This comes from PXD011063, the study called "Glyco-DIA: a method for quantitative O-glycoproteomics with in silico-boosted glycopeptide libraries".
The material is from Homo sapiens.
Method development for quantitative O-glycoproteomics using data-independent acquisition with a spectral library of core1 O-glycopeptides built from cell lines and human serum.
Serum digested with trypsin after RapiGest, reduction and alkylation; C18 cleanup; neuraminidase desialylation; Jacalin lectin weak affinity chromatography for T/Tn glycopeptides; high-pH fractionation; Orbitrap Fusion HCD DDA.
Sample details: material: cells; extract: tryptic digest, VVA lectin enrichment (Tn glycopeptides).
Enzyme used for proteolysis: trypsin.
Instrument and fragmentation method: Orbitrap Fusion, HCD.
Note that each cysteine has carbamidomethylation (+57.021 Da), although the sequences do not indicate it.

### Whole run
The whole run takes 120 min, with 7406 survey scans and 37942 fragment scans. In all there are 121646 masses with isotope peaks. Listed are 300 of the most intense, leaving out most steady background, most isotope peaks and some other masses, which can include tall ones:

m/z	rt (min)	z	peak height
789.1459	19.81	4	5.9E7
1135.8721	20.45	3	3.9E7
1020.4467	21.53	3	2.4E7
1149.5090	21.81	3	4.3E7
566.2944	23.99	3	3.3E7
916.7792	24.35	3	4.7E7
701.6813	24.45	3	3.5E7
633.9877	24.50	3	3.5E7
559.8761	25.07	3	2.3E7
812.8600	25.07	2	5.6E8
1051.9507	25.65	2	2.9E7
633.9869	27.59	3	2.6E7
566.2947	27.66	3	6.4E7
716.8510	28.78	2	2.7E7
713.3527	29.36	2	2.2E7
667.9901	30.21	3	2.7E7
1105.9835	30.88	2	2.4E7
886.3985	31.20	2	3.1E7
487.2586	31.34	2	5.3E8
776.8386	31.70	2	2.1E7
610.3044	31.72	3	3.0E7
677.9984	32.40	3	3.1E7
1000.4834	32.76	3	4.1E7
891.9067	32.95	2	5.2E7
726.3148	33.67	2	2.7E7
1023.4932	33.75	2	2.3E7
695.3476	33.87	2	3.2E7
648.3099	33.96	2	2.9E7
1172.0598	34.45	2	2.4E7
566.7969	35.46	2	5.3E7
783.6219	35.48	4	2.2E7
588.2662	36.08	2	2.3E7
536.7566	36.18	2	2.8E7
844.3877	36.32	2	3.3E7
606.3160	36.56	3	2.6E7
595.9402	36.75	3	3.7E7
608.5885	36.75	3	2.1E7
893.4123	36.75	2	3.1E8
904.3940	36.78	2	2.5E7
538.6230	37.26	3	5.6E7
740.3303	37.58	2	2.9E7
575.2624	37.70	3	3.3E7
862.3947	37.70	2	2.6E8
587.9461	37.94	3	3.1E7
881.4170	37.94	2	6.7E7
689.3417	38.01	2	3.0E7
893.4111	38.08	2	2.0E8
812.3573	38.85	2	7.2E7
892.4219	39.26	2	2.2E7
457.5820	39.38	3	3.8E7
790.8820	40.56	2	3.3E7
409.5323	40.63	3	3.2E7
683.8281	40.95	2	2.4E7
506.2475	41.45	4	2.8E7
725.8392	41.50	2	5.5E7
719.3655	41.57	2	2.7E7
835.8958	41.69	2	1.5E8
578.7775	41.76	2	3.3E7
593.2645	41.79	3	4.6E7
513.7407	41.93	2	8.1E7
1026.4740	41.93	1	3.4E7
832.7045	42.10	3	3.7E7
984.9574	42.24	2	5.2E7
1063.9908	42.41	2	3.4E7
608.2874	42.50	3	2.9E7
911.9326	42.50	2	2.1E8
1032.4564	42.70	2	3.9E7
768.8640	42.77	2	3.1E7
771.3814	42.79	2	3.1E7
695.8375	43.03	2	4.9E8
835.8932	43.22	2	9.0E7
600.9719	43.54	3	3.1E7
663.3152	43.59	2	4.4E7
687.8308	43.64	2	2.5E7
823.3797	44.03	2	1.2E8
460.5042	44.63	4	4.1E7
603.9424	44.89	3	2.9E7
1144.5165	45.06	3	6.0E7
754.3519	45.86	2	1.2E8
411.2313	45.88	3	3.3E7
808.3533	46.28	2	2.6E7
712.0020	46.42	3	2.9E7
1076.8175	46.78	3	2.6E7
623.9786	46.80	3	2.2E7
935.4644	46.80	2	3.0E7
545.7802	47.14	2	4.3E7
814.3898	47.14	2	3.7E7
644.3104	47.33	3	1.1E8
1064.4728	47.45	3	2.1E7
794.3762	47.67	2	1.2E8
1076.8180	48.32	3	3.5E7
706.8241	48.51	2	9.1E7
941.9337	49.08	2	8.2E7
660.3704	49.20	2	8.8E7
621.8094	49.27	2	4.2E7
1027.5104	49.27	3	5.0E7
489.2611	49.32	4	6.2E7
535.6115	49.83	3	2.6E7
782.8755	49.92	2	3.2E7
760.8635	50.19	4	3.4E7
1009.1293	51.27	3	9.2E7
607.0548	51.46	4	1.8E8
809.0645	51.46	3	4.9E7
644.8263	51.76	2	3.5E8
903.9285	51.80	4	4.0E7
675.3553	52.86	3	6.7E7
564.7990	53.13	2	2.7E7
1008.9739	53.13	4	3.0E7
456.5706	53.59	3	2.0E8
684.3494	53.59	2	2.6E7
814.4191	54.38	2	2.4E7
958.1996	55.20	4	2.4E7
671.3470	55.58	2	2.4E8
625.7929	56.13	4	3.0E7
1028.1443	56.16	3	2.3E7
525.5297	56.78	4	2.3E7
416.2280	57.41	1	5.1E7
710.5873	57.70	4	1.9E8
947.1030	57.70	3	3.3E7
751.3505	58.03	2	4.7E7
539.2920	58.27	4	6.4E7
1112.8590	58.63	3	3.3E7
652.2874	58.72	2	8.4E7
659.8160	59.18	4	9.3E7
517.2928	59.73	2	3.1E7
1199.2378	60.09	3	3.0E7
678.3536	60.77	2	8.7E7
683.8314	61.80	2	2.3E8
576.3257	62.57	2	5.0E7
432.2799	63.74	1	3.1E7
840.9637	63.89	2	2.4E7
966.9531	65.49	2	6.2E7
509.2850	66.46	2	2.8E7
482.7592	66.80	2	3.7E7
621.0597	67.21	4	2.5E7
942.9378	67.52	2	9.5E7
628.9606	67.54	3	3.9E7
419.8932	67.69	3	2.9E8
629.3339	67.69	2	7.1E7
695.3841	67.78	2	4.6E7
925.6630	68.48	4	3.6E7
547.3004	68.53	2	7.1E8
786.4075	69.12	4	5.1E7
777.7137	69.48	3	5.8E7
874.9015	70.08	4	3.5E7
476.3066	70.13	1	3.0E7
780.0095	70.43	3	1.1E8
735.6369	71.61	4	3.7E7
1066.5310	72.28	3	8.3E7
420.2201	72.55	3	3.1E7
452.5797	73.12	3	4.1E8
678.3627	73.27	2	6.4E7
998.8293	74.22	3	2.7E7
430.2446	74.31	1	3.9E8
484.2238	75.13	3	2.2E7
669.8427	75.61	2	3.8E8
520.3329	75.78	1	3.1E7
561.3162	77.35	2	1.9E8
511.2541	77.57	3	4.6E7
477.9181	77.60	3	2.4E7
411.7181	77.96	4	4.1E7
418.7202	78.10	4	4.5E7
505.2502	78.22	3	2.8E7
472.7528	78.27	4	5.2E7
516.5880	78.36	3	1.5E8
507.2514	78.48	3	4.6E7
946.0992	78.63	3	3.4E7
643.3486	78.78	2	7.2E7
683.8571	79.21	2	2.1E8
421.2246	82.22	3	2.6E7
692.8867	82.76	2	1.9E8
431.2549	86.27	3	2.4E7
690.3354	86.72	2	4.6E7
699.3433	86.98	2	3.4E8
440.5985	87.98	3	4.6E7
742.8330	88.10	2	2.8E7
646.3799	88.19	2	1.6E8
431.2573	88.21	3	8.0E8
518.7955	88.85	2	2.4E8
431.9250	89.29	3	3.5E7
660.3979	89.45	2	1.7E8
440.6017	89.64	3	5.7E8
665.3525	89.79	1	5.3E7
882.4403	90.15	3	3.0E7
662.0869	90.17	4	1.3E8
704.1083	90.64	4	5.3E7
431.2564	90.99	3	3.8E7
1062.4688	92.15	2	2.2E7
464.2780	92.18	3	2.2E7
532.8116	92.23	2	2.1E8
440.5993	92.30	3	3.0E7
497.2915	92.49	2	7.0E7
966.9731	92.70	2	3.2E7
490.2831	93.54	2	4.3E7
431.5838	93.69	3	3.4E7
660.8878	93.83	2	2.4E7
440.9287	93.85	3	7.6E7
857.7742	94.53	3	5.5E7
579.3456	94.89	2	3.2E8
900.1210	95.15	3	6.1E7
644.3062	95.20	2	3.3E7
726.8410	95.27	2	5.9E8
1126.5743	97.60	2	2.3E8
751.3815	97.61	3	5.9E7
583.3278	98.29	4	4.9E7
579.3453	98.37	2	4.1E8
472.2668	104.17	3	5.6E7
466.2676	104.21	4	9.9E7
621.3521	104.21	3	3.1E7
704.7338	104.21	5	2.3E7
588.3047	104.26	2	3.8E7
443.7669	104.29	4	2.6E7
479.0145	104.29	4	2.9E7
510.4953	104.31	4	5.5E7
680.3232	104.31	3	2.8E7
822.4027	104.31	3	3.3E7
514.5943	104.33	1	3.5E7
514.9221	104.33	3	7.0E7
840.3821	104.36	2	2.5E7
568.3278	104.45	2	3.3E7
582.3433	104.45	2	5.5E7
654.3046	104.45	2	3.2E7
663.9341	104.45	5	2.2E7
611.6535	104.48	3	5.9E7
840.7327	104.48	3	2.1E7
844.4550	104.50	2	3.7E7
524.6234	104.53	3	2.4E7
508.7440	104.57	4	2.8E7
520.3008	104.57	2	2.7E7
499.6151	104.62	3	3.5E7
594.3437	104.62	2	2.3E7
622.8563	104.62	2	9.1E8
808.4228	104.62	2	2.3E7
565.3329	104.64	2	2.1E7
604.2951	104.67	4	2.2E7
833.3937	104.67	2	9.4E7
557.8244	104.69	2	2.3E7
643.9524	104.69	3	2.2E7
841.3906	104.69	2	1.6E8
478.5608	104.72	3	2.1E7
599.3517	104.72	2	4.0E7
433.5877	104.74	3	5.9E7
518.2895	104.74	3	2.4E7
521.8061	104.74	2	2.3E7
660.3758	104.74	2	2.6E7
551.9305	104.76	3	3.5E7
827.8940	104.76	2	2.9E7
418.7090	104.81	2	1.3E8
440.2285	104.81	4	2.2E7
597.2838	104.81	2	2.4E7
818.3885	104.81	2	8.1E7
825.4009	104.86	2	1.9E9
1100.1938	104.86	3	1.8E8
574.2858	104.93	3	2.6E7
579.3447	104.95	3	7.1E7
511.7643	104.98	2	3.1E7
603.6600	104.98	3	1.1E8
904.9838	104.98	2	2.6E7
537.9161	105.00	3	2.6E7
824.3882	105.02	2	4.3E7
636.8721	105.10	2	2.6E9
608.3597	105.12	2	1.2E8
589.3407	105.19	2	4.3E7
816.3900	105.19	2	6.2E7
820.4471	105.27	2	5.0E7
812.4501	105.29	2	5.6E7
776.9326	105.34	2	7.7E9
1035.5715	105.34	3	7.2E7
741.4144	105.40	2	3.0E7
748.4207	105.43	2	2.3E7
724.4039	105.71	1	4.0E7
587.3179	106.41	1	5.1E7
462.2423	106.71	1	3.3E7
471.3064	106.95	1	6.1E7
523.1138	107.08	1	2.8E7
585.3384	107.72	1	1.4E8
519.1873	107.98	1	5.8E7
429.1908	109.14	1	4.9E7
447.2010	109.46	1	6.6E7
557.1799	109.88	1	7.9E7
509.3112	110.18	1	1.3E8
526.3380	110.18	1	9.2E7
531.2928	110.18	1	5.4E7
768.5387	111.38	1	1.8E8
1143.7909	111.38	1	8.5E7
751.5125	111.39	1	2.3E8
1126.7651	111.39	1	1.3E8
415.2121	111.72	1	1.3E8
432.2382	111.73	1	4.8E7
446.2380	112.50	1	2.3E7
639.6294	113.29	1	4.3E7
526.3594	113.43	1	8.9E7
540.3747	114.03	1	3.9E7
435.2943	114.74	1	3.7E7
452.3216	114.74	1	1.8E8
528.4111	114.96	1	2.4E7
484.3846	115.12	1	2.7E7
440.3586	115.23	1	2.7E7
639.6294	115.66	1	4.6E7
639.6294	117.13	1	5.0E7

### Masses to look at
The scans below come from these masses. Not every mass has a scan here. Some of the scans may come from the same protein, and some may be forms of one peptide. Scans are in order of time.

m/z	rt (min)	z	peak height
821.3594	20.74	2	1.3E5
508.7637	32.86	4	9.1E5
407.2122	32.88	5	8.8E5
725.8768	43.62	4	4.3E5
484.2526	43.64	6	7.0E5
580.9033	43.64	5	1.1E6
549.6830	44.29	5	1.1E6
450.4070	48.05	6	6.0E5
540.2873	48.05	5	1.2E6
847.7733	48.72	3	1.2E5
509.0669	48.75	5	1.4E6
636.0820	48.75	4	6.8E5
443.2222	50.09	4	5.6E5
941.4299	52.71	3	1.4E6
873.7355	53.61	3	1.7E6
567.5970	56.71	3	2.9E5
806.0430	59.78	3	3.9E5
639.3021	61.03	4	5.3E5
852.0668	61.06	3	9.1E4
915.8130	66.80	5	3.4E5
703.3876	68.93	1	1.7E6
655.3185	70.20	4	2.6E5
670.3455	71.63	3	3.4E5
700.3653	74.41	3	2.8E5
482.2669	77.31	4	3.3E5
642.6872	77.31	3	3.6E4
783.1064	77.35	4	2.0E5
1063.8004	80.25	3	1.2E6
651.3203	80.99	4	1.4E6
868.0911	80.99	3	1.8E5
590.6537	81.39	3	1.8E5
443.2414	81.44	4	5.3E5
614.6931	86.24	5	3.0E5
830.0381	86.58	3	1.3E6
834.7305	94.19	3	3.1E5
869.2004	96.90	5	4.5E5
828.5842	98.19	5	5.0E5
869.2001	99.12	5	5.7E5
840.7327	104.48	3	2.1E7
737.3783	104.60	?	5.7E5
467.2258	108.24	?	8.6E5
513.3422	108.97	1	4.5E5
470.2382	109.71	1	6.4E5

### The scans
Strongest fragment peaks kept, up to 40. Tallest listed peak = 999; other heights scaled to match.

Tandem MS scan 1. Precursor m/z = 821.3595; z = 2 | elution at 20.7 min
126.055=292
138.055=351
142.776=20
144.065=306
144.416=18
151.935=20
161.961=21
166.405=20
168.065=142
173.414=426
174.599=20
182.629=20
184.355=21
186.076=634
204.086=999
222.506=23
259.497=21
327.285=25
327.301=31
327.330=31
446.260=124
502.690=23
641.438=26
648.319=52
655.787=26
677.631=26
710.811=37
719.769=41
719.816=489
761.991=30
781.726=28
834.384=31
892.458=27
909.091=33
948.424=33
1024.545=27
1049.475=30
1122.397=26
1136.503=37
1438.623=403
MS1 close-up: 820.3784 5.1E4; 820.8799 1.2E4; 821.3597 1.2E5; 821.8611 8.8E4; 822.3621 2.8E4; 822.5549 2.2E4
Peak assignments:
204.086	HexNAc
186.076	HexNAc-H2O
719.816	Y0++
1438.623	Y0+
138.055	HexNAc fragment
144.065	HexNAc fragment
168.065	HexNAc-2H2O
446.260	y_4+
648.319	y_6+
1136.503	y_11+
948.424	y_9+
834.384	y_8+
1049.475	y_10+
655.787	y_13++
Best candidate: GASSSTNDASDPTTK with O-linked sugar of composition HexNAc1 (+203.079 Da) (unlocalised) (prob. 90%)

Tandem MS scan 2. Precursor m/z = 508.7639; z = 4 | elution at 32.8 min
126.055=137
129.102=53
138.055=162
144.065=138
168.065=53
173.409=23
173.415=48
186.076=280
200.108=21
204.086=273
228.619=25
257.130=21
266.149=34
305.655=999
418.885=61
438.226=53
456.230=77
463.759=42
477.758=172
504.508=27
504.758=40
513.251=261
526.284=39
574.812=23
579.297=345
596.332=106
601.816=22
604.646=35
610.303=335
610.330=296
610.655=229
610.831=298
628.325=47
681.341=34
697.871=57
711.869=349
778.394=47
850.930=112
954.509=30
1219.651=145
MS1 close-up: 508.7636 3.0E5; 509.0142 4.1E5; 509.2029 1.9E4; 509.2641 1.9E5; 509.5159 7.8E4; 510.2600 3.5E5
Peak assignments: -
Best candidate: unassigned

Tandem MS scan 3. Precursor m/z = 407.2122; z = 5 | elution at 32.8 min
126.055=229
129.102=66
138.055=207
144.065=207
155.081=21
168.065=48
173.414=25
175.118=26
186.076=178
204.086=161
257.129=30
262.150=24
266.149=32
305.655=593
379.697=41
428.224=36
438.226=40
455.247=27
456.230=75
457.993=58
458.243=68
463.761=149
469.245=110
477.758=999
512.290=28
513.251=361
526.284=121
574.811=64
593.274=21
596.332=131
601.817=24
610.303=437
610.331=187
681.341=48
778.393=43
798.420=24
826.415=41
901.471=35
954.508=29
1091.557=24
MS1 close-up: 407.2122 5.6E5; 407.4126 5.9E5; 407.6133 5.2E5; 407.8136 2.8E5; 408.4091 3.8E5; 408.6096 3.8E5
Peak assignments: -
Best candidate: unidentified

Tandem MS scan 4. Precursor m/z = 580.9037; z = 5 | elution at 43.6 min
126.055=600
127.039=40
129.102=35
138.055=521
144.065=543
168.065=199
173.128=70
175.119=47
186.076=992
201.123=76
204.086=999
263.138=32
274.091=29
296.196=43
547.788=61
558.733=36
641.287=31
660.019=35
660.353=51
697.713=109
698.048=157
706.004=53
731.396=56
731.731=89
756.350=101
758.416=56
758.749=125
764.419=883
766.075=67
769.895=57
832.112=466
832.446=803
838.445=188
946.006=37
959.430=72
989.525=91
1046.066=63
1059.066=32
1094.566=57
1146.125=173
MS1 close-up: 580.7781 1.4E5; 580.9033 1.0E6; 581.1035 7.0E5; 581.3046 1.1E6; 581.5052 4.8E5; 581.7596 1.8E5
Peak assignments: -
Best candidate: unassigned

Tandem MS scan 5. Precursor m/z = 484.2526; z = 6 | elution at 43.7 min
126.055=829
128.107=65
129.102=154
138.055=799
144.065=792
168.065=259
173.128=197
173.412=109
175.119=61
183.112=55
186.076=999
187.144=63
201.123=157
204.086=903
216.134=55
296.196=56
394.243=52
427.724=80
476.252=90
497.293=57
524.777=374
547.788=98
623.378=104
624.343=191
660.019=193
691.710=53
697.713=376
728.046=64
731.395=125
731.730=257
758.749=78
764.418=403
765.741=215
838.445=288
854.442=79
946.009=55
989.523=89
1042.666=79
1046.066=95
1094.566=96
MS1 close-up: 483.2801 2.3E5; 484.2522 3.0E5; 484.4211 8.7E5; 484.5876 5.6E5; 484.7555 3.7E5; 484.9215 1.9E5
Peak assignments:
186.076	HexNAc-H2O
204.086	HexNAc
138.055	HexNAc fragment
144.065	HexNAc fragment
764.418	Y0+++
697.713	y_19+++
838.445	y_15++
168.065	HexNAc-2H2O
731.730	y_20+++ isotope
173.128	a_2+
660.019	y_18+++
201.123	b_2+
731.395	y_20+++
547.788	y_9++
1094.566	y_9+
1046.066	y_19++
989.523	y_18++
175.119	y_1+
497.293	y_4+
296.196	b_3-H2O+
946.009	y_17++
183.112	b_2-H2O+
216.134	int SK
Best candidate: VTLSSKPQALATPNKEEHGKR with O-linked sugar of composition HexNAc3 (+609.238 Da) (unlocalised) (prob. 90%)

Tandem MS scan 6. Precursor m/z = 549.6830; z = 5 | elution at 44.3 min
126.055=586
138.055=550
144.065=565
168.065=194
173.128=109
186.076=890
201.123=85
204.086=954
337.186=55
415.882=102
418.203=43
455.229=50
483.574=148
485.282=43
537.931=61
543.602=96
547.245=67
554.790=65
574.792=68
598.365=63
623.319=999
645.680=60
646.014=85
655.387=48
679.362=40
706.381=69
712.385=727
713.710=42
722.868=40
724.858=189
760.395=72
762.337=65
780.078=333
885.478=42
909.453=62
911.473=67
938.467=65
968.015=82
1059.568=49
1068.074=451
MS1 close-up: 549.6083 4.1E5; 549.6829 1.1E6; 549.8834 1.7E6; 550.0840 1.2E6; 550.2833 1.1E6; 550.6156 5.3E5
Peak assignments: -
Best candidate: no reliable match

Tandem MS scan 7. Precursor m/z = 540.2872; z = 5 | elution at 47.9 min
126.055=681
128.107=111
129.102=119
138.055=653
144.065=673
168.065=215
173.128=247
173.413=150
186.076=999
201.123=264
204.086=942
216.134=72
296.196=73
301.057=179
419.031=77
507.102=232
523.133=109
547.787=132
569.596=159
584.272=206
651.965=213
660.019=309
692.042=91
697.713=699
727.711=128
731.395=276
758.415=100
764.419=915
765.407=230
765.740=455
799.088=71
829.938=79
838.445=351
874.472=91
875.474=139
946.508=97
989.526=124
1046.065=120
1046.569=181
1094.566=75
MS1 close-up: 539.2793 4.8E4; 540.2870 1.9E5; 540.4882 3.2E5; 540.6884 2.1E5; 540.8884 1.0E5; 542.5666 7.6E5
Peak assignments: -
Best candidate: not identified

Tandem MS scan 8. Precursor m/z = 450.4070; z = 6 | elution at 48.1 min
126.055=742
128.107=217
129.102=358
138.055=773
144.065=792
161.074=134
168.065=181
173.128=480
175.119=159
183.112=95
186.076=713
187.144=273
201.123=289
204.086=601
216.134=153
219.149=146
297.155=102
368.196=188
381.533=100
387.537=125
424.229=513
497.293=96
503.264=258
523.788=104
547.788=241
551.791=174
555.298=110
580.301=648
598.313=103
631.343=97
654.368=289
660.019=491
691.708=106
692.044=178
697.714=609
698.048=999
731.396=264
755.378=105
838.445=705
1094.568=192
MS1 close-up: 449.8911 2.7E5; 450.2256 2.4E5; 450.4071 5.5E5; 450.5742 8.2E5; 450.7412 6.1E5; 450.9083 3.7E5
Peak assignments: -
Best candidate: unidentified

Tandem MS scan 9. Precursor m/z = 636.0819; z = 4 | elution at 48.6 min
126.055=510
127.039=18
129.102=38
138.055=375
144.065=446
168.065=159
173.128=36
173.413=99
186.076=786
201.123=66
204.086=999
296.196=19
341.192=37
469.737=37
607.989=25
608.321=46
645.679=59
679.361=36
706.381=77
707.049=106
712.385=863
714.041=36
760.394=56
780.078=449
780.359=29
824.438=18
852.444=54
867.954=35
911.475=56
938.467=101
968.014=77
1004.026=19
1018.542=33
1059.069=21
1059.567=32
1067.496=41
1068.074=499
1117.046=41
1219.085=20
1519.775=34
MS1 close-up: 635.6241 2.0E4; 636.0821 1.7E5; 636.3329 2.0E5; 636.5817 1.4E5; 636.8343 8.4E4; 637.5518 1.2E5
Peak assignments:
204.086	HexNAc
712.385	Y0+++
186.076	HexNAc-H2O
1068.074	Y0++
780.078	Y1+++
144.065	HexNAc fragment
138.055	HexNAc fragment
168.065	HexNAc-2H2O
938.467	y_8+
968.014	y_18++
201.123	b_2+
645.679	y_18+++
911.475	y_17++
760.394	y_14++
608.321	y_17+++ isotope
129.102	y_1-H2O+
341.192	y_3+
469.737	y_8++
679.361	y_19+++
173.128	a_2+
867.954	y_16++
1519.775	y_14+
1018.542	y_19++
607.989	y_17+++
296.196	b_3-H2O+
824.438	y_15++
Best candidate: VTLSSKPQALATPNKEEHGK with O-linked sugar of composition HexNAc2 (+406.159 Da); the site is not settled (prob. 90%)

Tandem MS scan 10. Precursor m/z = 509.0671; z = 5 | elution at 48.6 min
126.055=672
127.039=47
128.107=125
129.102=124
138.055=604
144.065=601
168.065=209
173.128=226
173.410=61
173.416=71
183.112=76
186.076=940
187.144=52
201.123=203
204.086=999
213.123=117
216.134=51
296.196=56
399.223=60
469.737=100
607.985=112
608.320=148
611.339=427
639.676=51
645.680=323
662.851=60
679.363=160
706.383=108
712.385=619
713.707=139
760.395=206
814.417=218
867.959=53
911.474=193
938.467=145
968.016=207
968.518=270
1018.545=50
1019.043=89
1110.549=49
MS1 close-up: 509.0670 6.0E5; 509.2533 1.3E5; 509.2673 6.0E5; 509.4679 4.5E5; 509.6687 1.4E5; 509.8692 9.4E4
Peak assignments: -
Best candidate: no confident match

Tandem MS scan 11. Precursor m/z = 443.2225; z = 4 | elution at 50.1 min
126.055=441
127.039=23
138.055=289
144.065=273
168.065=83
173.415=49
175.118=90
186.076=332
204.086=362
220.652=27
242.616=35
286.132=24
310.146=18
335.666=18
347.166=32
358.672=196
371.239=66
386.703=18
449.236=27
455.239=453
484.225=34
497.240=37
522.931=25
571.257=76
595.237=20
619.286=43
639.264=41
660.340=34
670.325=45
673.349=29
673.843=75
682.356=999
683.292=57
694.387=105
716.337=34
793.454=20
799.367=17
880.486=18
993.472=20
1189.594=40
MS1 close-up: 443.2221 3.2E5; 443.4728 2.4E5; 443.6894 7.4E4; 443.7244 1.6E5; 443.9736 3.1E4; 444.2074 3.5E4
Peak assignments:
682.356	Y0++
455.239	Y0+++
204.086	HexNAc
186.076	HexNAc-H2O
138.055	HexNAc fragment
144.065	HexNAc fragment
694.387	b_6+
175.118	y_1+
168.065	HexNAc-2H2O
571.257	y_5+
371.239	b_3+
670.325	y_6+
1189.594	b_11+
497.240	y_9++
242.616	y_4++
484.225	y_4+
347.166	y_3+
522.931	Y1+++
286.132	y_5++
793.454	b_7+
993.472	y_9+
335.666	y_6++
880.486	b_8+
799.367	y_7+
Best candidate: RLTPPEVSHGDR + O-linked sugar of composition HexNAc2 (+406.159 Da) (site open) (prob. 90%)

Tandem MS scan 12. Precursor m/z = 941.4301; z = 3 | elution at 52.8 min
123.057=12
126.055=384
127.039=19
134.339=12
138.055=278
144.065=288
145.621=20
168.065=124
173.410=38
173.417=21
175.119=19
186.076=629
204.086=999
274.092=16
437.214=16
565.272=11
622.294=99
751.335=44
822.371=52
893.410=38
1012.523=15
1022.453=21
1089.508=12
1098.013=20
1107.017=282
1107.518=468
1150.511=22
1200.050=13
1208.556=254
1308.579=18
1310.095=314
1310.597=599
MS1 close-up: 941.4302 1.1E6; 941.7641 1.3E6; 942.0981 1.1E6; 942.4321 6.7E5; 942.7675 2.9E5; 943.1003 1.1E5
Peak assignments:
204.086	HexNAc
186.076	HexNAc-H2O
1107.518	Y0++ isotope
144.065	HexNAc fragment
1107.017	Y0++
138.055	HexNAc fragment
1208.556	Y1++
168.065	HexNAc-2H2O
622.294	y_5+
822.371	y_7+
751.335	y_6+
893.410	y_8+
1150.511	y_11+
1022.453	y_9+
175.119	y_1+
1308.579	y_13+
437.214	y_3+
565.272	y_4+
Best candidate: KAEATTTTTSAGAEAAEGQFDR, carrying O-linked sugar of composition HexNAc3 (+609.238 Da) at an undetermined site (prob. 90%)

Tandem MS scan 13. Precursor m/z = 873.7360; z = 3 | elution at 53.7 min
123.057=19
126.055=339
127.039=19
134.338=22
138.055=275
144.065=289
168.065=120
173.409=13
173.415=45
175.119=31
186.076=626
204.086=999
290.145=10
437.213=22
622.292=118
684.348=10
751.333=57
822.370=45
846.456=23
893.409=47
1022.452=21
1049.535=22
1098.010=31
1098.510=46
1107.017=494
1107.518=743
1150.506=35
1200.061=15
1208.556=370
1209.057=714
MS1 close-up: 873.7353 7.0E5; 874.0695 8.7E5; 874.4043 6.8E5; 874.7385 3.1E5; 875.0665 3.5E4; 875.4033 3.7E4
Peak assignments:
204.086	HexNAc
1107.518	Y0++ isotope
1209.057	Y1++ isotope
186.076	HexNAc-H2O
1107.017	Y0++
1208.556	Y1++
144.065	HexNAc fragment
138.055	HexNAc fragment
168.065	HexNAc-2H2O
622.292	y_5+
751.333	y_6+
893.409	y_8+
822.370	y_7+
1150.506	y_11+
175.119	y_1+
437.213	y_3+
1022.452	y_9+
290.145	y_2+
Best candidate: KAEATTTTTSAGAEAAEGQFDR + O-linked sugar of composition HexNAc2 (+406.159 Da) (site open) (prob. 90%)

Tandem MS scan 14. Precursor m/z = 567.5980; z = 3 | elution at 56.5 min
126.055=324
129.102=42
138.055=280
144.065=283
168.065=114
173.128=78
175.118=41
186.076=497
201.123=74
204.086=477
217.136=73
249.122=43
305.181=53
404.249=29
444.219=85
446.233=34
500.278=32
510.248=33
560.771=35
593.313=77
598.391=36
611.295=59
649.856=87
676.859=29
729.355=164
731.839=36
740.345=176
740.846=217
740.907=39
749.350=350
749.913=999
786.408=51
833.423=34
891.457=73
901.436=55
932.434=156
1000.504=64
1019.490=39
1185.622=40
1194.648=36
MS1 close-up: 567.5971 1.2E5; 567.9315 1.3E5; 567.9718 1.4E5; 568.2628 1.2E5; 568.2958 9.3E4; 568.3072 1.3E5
Peak assignments:
186.076	HexNAc-H2O
204.086	HexNAc
749.350	Y0++
144.065	HexNAc fragment
138.055	HexNAc fragment
168.065	HexNAc-2H2O
444.219	y_4+
611.295	y_11++
249.122	a_2+
175.118	y_1+
1019.490	y_9+
560.771	y_10++
833.423	y_7+
510.248	y_9++
Best candidate: EFTTGENFKGPDR with O-linked sugar of composition HexNAc1 (+203.079 Da) (unlocalised) (prob. 90%)

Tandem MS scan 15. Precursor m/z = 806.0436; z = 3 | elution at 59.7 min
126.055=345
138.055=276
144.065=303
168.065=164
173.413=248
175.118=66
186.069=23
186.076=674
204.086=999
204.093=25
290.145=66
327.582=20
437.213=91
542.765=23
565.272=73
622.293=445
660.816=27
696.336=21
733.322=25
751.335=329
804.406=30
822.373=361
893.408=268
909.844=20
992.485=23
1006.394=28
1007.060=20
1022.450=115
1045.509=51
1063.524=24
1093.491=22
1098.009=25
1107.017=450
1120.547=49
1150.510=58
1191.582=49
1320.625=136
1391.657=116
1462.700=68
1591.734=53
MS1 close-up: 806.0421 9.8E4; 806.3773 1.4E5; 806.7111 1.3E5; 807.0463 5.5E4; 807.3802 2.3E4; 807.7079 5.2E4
Peak assignments:
204.086	HexNAc
186.076	HexNAc-H2O
1107.017	Y0++
622.293	y_5+
822.373	y_7+
751.335	y_6+
144.065	HexNAc fragment
138.055	HexNAc fragment
893.408	y_8+
168.065	HexNAc-2H2O
1320.625	b_14+
1391.657	b_15+
1022.450	y_9+
437.213	y_3+
565.272	y_4+
1462.700	b_16+
290.145	y_2+
175.118	y_1+
1150.510	y_11+
1591.734	b_17+
1045.509	b_11-H2O+
1120.547	b_12+
1191.582	b_13+
804.406	b_8+
660.816	b_14++
733.322	y_6-H2O+
1063.524	b_11+
992.485	b_10+
1093.491	y_10+
696.336	b_15++
Best candidate: KAEATTTTTSAGAEAAEGQFDR plus O-linked sugar of composition HexNAc1 (+203.079 Da), site not determined (prob. 90%)

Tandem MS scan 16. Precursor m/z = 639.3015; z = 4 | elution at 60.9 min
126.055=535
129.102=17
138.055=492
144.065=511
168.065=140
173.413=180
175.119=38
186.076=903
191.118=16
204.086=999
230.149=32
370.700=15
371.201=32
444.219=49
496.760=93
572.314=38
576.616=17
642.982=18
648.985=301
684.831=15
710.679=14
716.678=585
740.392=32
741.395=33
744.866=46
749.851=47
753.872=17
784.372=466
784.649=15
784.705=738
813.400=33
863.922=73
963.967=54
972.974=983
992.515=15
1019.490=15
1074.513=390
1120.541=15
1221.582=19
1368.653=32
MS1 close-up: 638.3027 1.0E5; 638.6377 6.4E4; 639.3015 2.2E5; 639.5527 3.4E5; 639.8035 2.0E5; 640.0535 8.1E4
Peak assignments:
204.086	HexNAc
972.974	Y0++
186.076	HexNAc-H2O
716.678	Y1+++
144.065	HexNAc fragment
138.055	HexNAc fragment
1074.513	Y1++
648.985	Y0+++
168.065	HexNAc-2H2O
863.922	y_15++
444.219	y_4+
572.314	y_5+
175.119	y_1+
813.400	y_14++
230.149	int TK
1368.653	y_12+
1221.582	y_11+
191.118	a_2+
684.831	y_12++
1120.541	y_10+
1019.490	y_9+
Best candidate: AFTKEFTTGENFKGPDR + O-linked sugar of composition HexNAc3 (+609.238 Da) (site open) (prob. 90%)

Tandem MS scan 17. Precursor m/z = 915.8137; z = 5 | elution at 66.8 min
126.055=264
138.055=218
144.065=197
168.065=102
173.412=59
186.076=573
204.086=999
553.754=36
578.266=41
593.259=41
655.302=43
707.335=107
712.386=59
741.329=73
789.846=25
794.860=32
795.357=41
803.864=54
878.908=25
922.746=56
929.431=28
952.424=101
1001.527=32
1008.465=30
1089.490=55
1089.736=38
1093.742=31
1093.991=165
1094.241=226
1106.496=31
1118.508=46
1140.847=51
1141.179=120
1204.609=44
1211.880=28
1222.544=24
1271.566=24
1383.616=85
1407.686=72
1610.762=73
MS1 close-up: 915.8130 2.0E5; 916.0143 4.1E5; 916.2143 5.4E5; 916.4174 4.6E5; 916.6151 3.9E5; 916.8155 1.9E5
Peak assignments: -
Best candidate: no confident match

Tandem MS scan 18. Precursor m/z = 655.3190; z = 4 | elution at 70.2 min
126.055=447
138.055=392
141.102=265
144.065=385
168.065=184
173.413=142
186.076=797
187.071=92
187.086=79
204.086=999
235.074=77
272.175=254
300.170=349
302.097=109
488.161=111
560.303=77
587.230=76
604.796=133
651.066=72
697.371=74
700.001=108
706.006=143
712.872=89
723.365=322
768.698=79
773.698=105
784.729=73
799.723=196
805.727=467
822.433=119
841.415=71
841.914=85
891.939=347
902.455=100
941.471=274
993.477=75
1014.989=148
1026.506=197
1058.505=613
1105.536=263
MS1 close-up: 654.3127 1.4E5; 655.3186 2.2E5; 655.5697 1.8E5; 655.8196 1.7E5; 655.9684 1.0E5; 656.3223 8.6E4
Peak assignments: -
Best candidate: no confident match

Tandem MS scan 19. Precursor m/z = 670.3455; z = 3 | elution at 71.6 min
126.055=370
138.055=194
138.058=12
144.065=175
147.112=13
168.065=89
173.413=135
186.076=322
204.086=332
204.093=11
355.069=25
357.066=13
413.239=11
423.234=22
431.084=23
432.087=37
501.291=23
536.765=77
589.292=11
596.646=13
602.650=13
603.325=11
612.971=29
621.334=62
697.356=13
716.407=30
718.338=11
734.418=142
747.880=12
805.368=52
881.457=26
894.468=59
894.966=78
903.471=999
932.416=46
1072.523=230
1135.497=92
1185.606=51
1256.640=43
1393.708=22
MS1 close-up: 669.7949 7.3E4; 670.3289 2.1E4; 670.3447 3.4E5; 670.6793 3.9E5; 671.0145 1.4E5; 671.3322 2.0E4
Peak assignments:
903.471	Y0++
204.086	HexNAc
186.076	HexNAc-H2O
1072.523	y_10+
138.055	HexNAc fragment
144.065	HexNAc fragment
734.418	b_7+
168.065	HexNAc-2H2O
536.765	y_10++
621.334	b_6+
805.368	y_7+
1185.606	y_11+
1256.640	y_12+
716.407	b_7-H2O+
501.291	b_10++
1393.708	y_13+
423.234	int LTHA
602.650	Y0+++
697.356	y_13++
147.112	y_1+
747.880	y_14++
603.325	b_6-H2O+
589.292	y_5+
718.338	y_6+
413.239	b_4+
Best candidate: TPLTHALPGLSEQEGQK, carrying O-linked sugar of composition HexNAc1 (+203.079 Da) at an undetermined site (prob. 90%)

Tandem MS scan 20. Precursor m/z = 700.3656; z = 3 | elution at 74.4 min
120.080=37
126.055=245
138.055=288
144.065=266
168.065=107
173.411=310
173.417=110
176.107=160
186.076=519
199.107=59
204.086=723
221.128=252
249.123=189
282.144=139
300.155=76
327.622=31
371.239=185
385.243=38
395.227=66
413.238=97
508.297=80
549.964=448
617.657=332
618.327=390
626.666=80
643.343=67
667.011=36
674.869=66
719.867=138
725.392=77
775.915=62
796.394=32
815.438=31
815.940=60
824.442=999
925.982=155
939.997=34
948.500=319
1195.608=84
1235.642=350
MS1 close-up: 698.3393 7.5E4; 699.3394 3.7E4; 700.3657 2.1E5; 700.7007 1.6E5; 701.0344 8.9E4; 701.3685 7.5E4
Peak assignments:
824.442	y_15++
204.086	HexNAc
186.076	HexNAc-H2O
549.964	y_15+++
618.327	y_11++
1235.642	y_11+
948.500	Y0++
138.055	HexNAc fragment
144.065	HexNAc fragment
221.128	a_2+
249.123	b_2+
371.239	y_3+
282.144	int TPT-H2O
168.065	HexNAc-2H2O
413.238	int PTTL
508.297	y_4+
725.392	y_13++
300.155	int TPT
643.343	b_6-H2O+
674.869	y_12++
775.915	y_14++
815.940	y_15-H2O++ isotope
199.107	int TP
120.080	imm(F)
815.438	y_15-H2O++
Best candidate: FTPTTLPTSQNSIHPVR plus O-linked sugar of composition HexNAc1 (+203.079 Da), site not determined (prob. 90%)

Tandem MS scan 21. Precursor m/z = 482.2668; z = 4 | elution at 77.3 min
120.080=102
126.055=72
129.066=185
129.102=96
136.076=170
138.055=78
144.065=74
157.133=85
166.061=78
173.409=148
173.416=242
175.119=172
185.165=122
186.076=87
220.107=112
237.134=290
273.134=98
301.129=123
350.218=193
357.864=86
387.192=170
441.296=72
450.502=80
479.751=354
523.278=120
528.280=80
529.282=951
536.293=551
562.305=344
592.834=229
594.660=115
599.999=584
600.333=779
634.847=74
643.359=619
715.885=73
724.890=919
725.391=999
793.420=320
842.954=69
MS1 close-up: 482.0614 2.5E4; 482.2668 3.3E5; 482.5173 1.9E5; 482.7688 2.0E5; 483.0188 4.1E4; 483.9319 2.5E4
Peak assignments:
725.391	y_11++ isotope
529.282	y_12+++
724.890	y_11++
600.333	y_14+++ isotope
643.359	y_10++
599.999	y_14+++
536.293	y_8++
479.751	y_7++
562.305	y_13+++
793.420	y_12++
237.134	int VH
592.834	y_9++
350.218	int IVH
129.066	b_2+
175.119	y_1+
136.076	imm(Y)
301.129	int HY
273.134	int HY-CO
357.864	y_8+++
634.847	y_10-NH3++
715.885	y_11-H2O++
842.954	y_13++
Best candidate: GAIVHYTILNNHVYRR (prob. 99%)

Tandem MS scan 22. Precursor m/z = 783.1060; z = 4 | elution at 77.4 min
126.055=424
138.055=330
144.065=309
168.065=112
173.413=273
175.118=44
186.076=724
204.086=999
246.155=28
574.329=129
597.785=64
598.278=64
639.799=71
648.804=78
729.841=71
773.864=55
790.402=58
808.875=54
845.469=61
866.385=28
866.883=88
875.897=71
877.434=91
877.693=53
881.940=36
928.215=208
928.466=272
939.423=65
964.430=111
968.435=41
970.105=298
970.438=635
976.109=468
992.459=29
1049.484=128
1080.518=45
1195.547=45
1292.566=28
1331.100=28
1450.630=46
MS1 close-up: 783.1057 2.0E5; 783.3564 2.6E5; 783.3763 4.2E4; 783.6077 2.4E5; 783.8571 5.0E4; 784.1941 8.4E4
Peak assignments: -
Best candidate: unknown

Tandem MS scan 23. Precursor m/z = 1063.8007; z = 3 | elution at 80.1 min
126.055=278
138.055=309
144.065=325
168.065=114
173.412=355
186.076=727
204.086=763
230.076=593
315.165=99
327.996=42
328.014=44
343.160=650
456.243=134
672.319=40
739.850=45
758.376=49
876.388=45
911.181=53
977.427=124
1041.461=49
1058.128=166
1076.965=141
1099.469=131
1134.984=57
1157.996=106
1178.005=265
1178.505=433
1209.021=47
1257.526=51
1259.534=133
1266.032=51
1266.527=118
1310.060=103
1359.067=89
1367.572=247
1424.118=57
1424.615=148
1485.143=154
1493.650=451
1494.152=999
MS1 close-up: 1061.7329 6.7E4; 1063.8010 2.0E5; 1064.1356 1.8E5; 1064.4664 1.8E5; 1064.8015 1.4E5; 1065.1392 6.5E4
Peak assignments: -
Best candidate: not identified

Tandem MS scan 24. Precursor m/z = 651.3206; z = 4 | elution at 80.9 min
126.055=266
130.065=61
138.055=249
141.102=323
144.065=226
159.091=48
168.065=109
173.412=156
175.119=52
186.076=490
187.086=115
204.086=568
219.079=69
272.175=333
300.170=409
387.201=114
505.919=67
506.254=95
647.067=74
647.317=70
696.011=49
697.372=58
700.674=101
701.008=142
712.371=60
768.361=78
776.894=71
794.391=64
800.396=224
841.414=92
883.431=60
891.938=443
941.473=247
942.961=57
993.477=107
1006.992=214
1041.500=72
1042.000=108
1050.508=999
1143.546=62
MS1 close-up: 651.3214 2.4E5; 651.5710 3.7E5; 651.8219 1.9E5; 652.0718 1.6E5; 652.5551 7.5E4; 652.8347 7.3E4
Peak assignments:
1050.508	y_19++
204.086	HexNAc
186.076	HexNAc-H2O
891.938	y_16++
300.170	b_2+
272.175	a_2+
138.055	HexNAc fragment
941.473	y_17++
144.065	HexNAc fragment
800.396	Y0+++
1006.992	y_18++
701.008	y_19+++ isotope
387.201	b_3+
168.065	HexNAc-2H2O
1042.000	y_19-NH3++
700.674	y_19+++
841.414	y_15++
1041.500	y_19-H2O++
776.894	y_14++
219.079	int SM
1143.546	y_20++
883.431	y_16-NH3++
712.371	y_13++
697.372	y_6+
175.119	y_1+
159.091	imm(W)
Best candidate: LWSMVTEEERPTTAAGTNLHR, carrying O-linked sugar of composition HexNAc1 (+203.079 Da) at an undetermined site (prob. 90%)

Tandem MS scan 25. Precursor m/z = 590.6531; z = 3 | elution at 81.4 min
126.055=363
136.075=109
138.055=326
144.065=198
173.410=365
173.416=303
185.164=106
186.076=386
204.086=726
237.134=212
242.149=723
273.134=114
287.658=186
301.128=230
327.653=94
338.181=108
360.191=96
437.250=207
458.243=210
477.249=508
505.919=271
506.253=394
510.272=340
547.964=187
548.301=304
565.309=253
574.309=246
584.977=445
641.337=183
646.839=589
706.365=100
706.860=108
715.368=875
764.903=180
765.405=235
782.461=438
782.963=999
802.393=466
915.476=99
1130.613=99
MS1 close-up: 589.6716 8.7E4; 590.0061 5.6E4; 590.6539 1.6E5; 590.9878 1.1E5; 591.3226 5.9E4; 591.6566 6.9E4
Relative to scan 21, this peptide measures about 156.10 Da lighter. Moved by the same mass, divided by the ion's charge: scan 21's y_8++ to 458.243 (y_7++ here), y_10++ to 565.309 (y_9++ here), y_11++ to 646.839 (y_10++ here), y_12++ to 715.368 (y_11++ here), y_13++ to 764.903 (y_12++ here).
Peak assignments:
715.368	y_11++
242.149	b_3+
646.839	y_10++
802.393	y_6+
584.977	parent-NH3+++
510.272	y_12+++
548.301	y_13+++ isotope
565.309	y_9++
574.309	y_4+
765.405	y_12++ isotope
301.128	int HY
237.134	int VH
458.243	y_7++
437.250	y_3+
547.964	y_13+++
287.658	y_4++
641.337	b_6+
764.903	y_12++
273.134	int HY-CO
136.075	imm(Y)
706.860	y_11-NH3++
338.181	y_2+
706.365	y_11-H2O++
915.476	y_7+
Best candidate: GAIVHYTILNNHVYR (prob. 99%)

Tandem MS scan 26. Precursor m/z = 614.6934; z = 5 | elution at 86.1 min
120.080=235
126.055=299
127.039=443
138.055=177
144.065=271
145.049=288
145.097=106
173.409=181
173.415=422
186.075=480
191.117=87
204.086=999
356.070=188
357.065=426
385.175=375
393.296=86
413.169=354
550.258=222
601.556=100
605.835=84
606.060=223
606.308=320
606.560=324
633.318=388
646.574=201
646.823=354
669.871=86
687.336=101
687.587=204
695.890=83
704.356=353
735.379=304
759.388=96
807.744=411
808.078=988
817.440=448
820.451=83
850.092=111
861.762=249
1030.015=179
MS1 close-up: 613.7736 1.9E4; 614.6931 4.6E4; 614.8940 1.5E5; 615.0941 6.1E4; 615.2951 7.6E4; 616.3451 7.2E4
Peak assignments: -
Best candidate: no reliable match

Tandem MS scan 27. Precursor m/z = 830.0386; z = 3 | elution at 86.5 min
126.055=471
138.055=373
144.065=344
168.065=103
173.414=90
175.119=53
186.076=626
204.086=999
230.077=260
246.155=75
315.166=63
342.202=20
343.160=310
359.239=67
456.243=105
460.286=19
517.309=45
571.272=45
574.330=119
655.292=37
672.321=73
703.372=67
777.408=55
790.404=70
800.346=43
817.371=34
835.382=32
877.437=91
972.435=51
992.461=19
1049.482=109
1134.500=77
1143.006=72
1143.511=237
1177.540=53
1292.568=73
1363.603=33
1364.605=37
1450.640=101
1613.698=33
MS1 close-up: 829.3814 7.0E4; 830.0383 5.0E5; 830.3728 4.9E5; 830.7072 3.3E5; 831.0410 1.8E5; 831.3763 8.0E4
Peak assignments:
204.086	HexNAc
186.076	HexNAc-H2O
138.055	HexNAc fragment
144.065	HexNAc fragment
343.160	b_3+
230.077	b_2+
574.330	y_6+
1049.482	y_11+
456.243	b_4+
168.065	HexNAc-2H2O
1450.640	y_15+
877.437	y_9+
246.155	y_2+
672.321	b_6+
1292.568	y_13+
1143.006	Y0++
790.404	y_8+
359.239	y_3+
703.372	y_7+
315.166	a_3+
175.119	y_1+
1177.540	y_12+
571.272	b_5+
517.309	y_5+
655.292	b_6-NH3+
1364.605	y_14+ isotope
817.371	b_7-H2O+
1363.603	y_14+
1613.698	y_16+
835.382	b_7+
342.202	int LLD
460.286	y_4+
992.461	y_10+
Best candidate: DNLLDTYSADQGDSSEGGTLAR with O-linked sugar of composition HexNAc1 (+203.079 Da); the site is not settled (prob. 90%)

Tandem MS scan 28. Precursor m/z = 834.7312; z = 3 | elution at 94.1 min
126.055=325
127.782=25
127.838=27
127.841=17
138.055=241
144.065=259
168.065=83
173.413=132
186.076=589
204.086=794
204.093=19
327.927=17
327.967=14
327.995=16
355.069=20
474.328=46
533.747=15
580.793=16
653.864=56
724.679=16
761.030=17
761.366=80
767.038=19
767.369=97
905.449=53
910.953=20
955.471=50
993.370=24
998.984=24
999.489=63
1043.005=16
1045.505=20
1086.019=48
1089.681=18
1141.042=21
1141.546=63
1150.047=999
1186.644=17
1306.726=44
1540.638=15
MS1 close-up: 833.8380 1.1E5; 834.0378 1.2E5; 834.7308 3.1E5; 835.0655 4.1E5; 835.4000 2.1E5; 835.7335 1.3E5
Peak assignments: -
Best candidate: unidentified

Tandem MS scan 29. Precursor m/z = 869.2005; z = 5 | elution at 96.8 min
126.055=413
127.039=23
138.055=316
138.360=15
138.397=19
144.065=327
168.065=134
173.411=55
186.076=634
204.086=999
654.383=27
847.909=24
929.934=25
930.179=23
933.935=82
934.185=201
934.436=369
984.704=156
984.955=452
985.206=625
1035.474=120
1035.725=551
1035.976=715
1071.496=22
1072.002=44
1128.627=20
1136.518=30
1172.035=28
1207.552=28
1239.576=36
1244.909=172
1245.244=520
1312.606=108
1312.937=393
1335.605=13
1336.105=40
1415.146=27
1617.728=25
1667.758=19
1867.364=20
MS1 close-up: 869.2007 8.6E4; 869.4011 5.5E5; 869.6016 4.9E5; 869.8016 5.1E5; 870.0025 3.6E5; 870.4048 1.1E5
Peak assignments: -
Best candidate: unidentified

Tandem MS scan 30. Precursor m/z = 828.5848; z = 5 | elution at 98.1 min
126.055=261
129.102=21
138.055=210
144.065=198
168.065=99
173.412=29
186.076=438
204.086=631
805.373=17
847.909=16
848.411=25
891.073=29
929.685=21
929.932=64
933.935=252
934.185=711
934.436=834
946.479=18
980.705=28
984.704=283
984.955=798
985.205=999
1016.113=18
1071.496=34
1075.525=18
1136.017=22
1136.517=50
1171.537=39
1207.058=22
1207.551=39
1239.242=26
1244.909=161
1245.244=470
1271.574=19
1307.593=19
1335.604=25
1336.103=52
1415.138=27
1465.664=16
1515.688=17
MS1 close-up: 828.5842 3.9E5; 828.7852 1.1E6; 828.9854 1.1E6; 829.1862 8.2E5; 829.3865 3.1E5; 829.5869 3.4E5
Peak assignments: -
Best candidate: unidentified

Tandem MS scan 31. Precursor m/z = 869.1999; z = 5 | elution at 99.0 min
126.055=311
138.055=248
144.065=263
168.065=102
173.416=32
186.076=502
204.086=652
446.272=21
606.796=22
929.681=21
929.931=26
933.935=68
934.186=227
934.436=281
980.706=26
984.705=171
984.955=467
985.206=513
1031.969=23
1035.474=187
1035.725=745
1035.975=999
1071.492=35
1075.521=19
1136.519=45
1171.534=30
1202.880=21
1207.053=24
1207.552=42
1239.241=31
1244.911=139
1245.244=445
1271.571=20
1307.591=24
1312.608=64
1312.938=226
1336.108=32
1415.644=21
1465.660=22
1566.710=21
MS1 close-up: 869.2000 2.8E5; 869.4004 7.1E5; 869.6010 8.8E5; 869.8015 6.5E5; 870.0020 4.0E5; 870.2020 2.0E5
Peak assignments: -
Best candidate: no peptide assigned

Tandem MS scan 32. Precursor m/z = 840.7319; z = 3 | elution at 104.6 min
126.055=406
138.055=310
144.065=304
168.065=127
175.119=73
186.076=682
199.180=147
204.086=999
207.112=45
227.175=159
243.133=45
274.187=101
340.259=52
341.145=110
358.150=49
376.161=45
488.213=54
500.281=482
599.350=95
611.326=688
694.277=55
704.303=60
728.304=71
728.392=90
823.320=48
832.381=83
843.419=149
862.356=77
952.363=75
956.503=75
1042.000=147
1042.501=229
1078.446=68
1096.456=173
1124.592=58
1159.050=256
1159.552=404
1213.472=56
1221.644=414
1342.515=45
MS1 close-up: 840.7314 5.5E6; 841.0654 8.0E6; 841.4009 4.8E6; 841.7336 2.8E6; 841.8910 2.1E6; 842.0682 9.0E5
Peak assignments:
204.086	HexNAc
611.326	y_11++
186.076	HexNAc-H2O
500.281	y_4+
1221.644	y_11+
1159.552	Y0++ isotope
138.055	HexNAc fragment
144.065	HexNAc fragment
1159.050	Y0++
1042.501	y_19++ isotope
1096.456	b_10+
843.419	y_7+
1042.000	y_19++
168.065	HexNAc-2H2O
341.145	int PDQ
274.187	y_2+
599.350	y_5+
728.392	y_6+
956.503	y_8+
175.119	y_1+
1078.446	b_10-H2O+
704.303	b_6-H2O+
1124.592	y_10+
488.213	int FPDQ
207.112	a_2+
Best candidate: SFPDQFSTGEPPALDEVPEVR with O-linked sugar of composition HexNAc1 (+203.079 Da) (unlocalised) (prob. 90%)

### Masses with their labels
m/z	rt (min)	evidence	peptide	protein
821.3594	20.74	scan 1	GASSSTNDASDPTTK with O-linked sugar of composition HexNAc1 (+203.079 Da); the site is not settled	CPD
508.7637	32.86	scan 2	unassigned	-
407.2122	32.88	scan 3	unassigned	-
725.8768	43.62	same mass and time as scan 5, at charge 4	VTLSSKPQALATPNKEEHGKR and O-linked sugar of composition HexNAc3 (+609.238 Da), position not fixed by the fragments	HBEGF
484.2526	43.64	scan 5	VTLSSKPQALATPNKEEHGKR and O-linked sugar of composition HexNAc3 (+609.238 Da), position not fixed by the fragments	HBEGF
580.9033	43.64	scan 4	unassigned	-
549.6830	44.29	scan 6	unassigned	-
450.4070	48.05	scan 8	unassigned	-
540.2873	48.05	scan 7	unassigned	-
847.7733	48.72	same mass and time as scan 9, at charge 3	VTLSSKPQALATPNKEEHGK + O-linked sugar of composition HexNAc2 (+406.159 Da) (site open)	HBEGF
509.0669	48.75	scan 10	unassigned	-
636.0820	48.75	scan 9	VTLSSKPQALATPNKEEHGK plus O-linked sugar of composition HexNAc2 (+406.159 Da), site not determined	HBEGF
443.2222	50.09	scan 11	RLTPPEVSHGDR plus O-linked sugar of composition HexNAc2 (+406.159 Da), site not determined	QSOX2
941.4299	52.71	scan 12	KAEATTTTTSAGAEAAEGQFDR, carrying O-linked sugar of composition HexNAc3 (+609.238 Da) at an undetermined site	CPD
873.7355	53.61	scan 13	KAEATTTTTSAGAEAAEGQFDR, carrying O-linked sugar of composition HexNAc2 (+406.159 Da) at an undetermined site	CPD
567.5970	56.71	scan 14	EFTTGENFKGPDR, carrying O-linked sugar of composition HexNAc1 (+203.079 Da) at an undetermined site	QSOX2
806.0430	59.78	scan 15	KAEATTTTTSAGAEAAEGQFDR, carrying O-linked sugar of composition HexNAc1 (+203.079 Da) at an undetermined site	CPD
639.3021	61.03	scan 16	AFTKEFTTGENFKGPDR + O-linked sugar of composition HexNAc3 (+609.238 Da) (site open)	QSOX2
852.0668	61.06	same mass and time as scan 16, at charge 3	AFTKEFTTGENFKGPDR + O-linked sugar of composition HexNAc3 (+609.238 Da) (site open)	QSOX2
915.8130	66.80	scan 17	unassigned	-
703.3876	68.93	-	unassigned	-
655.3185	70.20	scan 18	unassigned	-
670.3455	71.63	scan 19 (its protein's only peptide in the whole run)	TPLTHALPGLSEQEGQK, carrying O-linked sugar of composition HexNAc1 (+203.079 Da) at an undetermined site	GPC1 (rests on one peptide)
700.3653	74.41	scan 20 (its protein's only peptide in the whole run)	FTPTTLPTSQNSIHPVR + O-linked sugar of composition HexNAc1 (+203.079 Da) (site open)	PHF21A (rests on one peptide)
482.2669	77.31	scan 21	GAIVHYTILNNHVYRR	POGLUT3
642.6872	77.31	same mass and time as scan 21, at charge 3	GAIVHYTILNNHVYRR	POGLUT3
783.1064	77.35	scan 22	unassigned	-
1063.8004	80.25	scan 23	unassigned	-
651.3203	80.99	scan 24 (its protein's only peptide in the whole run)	LWSMVTEEERPTTAAGTNLHR plus O-linked sugar of composition HexNAc1 (+203.079 Da), site not determined	GPC2 (rests on one peptide)
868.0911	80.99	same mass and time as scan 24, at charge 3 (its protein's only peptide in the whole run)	LWSMVTEEERPTTAAGTNLHR with O-linked sugar of composition HexNAc1 (+203.079 Da); the site is not settled	GPC2 (rests on one peptide)
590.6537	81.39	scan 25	GAIVHYTILNNHVYR	POGLUT3
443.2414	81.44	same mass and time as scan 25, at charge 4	GAIVHYTILNNHVYR	POGLUT3
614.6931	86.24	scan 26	unassigned	-
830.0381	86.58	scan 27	DNLLDTYSADQGDSSEGGTLAR + O-linked sugar of composition HexNAc1 (+203.079 Da) (site open)	QSOX2
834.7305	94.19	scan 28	unassigned	-
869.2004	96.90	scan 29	unassigned	-
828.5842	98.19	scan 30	unassigned	-
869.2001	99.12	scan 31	unassigned	-
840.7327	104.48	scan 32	SFPDQFSTGEPPALDEVPEVR + O-linked sugar of composition HexNAc1 (+203.079 Da) (site open)	CPD
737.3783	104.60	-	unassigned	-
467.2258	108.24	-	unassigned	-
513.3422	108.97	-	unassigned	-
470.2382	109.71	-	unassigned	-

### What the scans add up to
- Scans 1, 12, 13, 15 and 32: 3 peptides of Carboxypeptidase D (CPD, O75976). These scans cover residues 36-57, 219-239 and 886-900 of its 1380 residues.
- Scans 5 and 9: 2 peptides of Proheparin-binding EGF-like growth factor (HBEGF, Q99075). These scans cover residues 74-94 of its 208 residues.
- Scans 11, 14, 16 and 27: 4 peptides of Sulfhydryl oxidase 2 (QSOX2, Q6ZRP7). These scans cover residues 147-163, 565-586 and 593-604 of its 698 residues.
- Scans 21 and 25: 2 peptides of Protein O-glucosyltransferase 3 (POGLUT3, Q7Z4H8). These scans cover residues 191-206 of its 507 residues.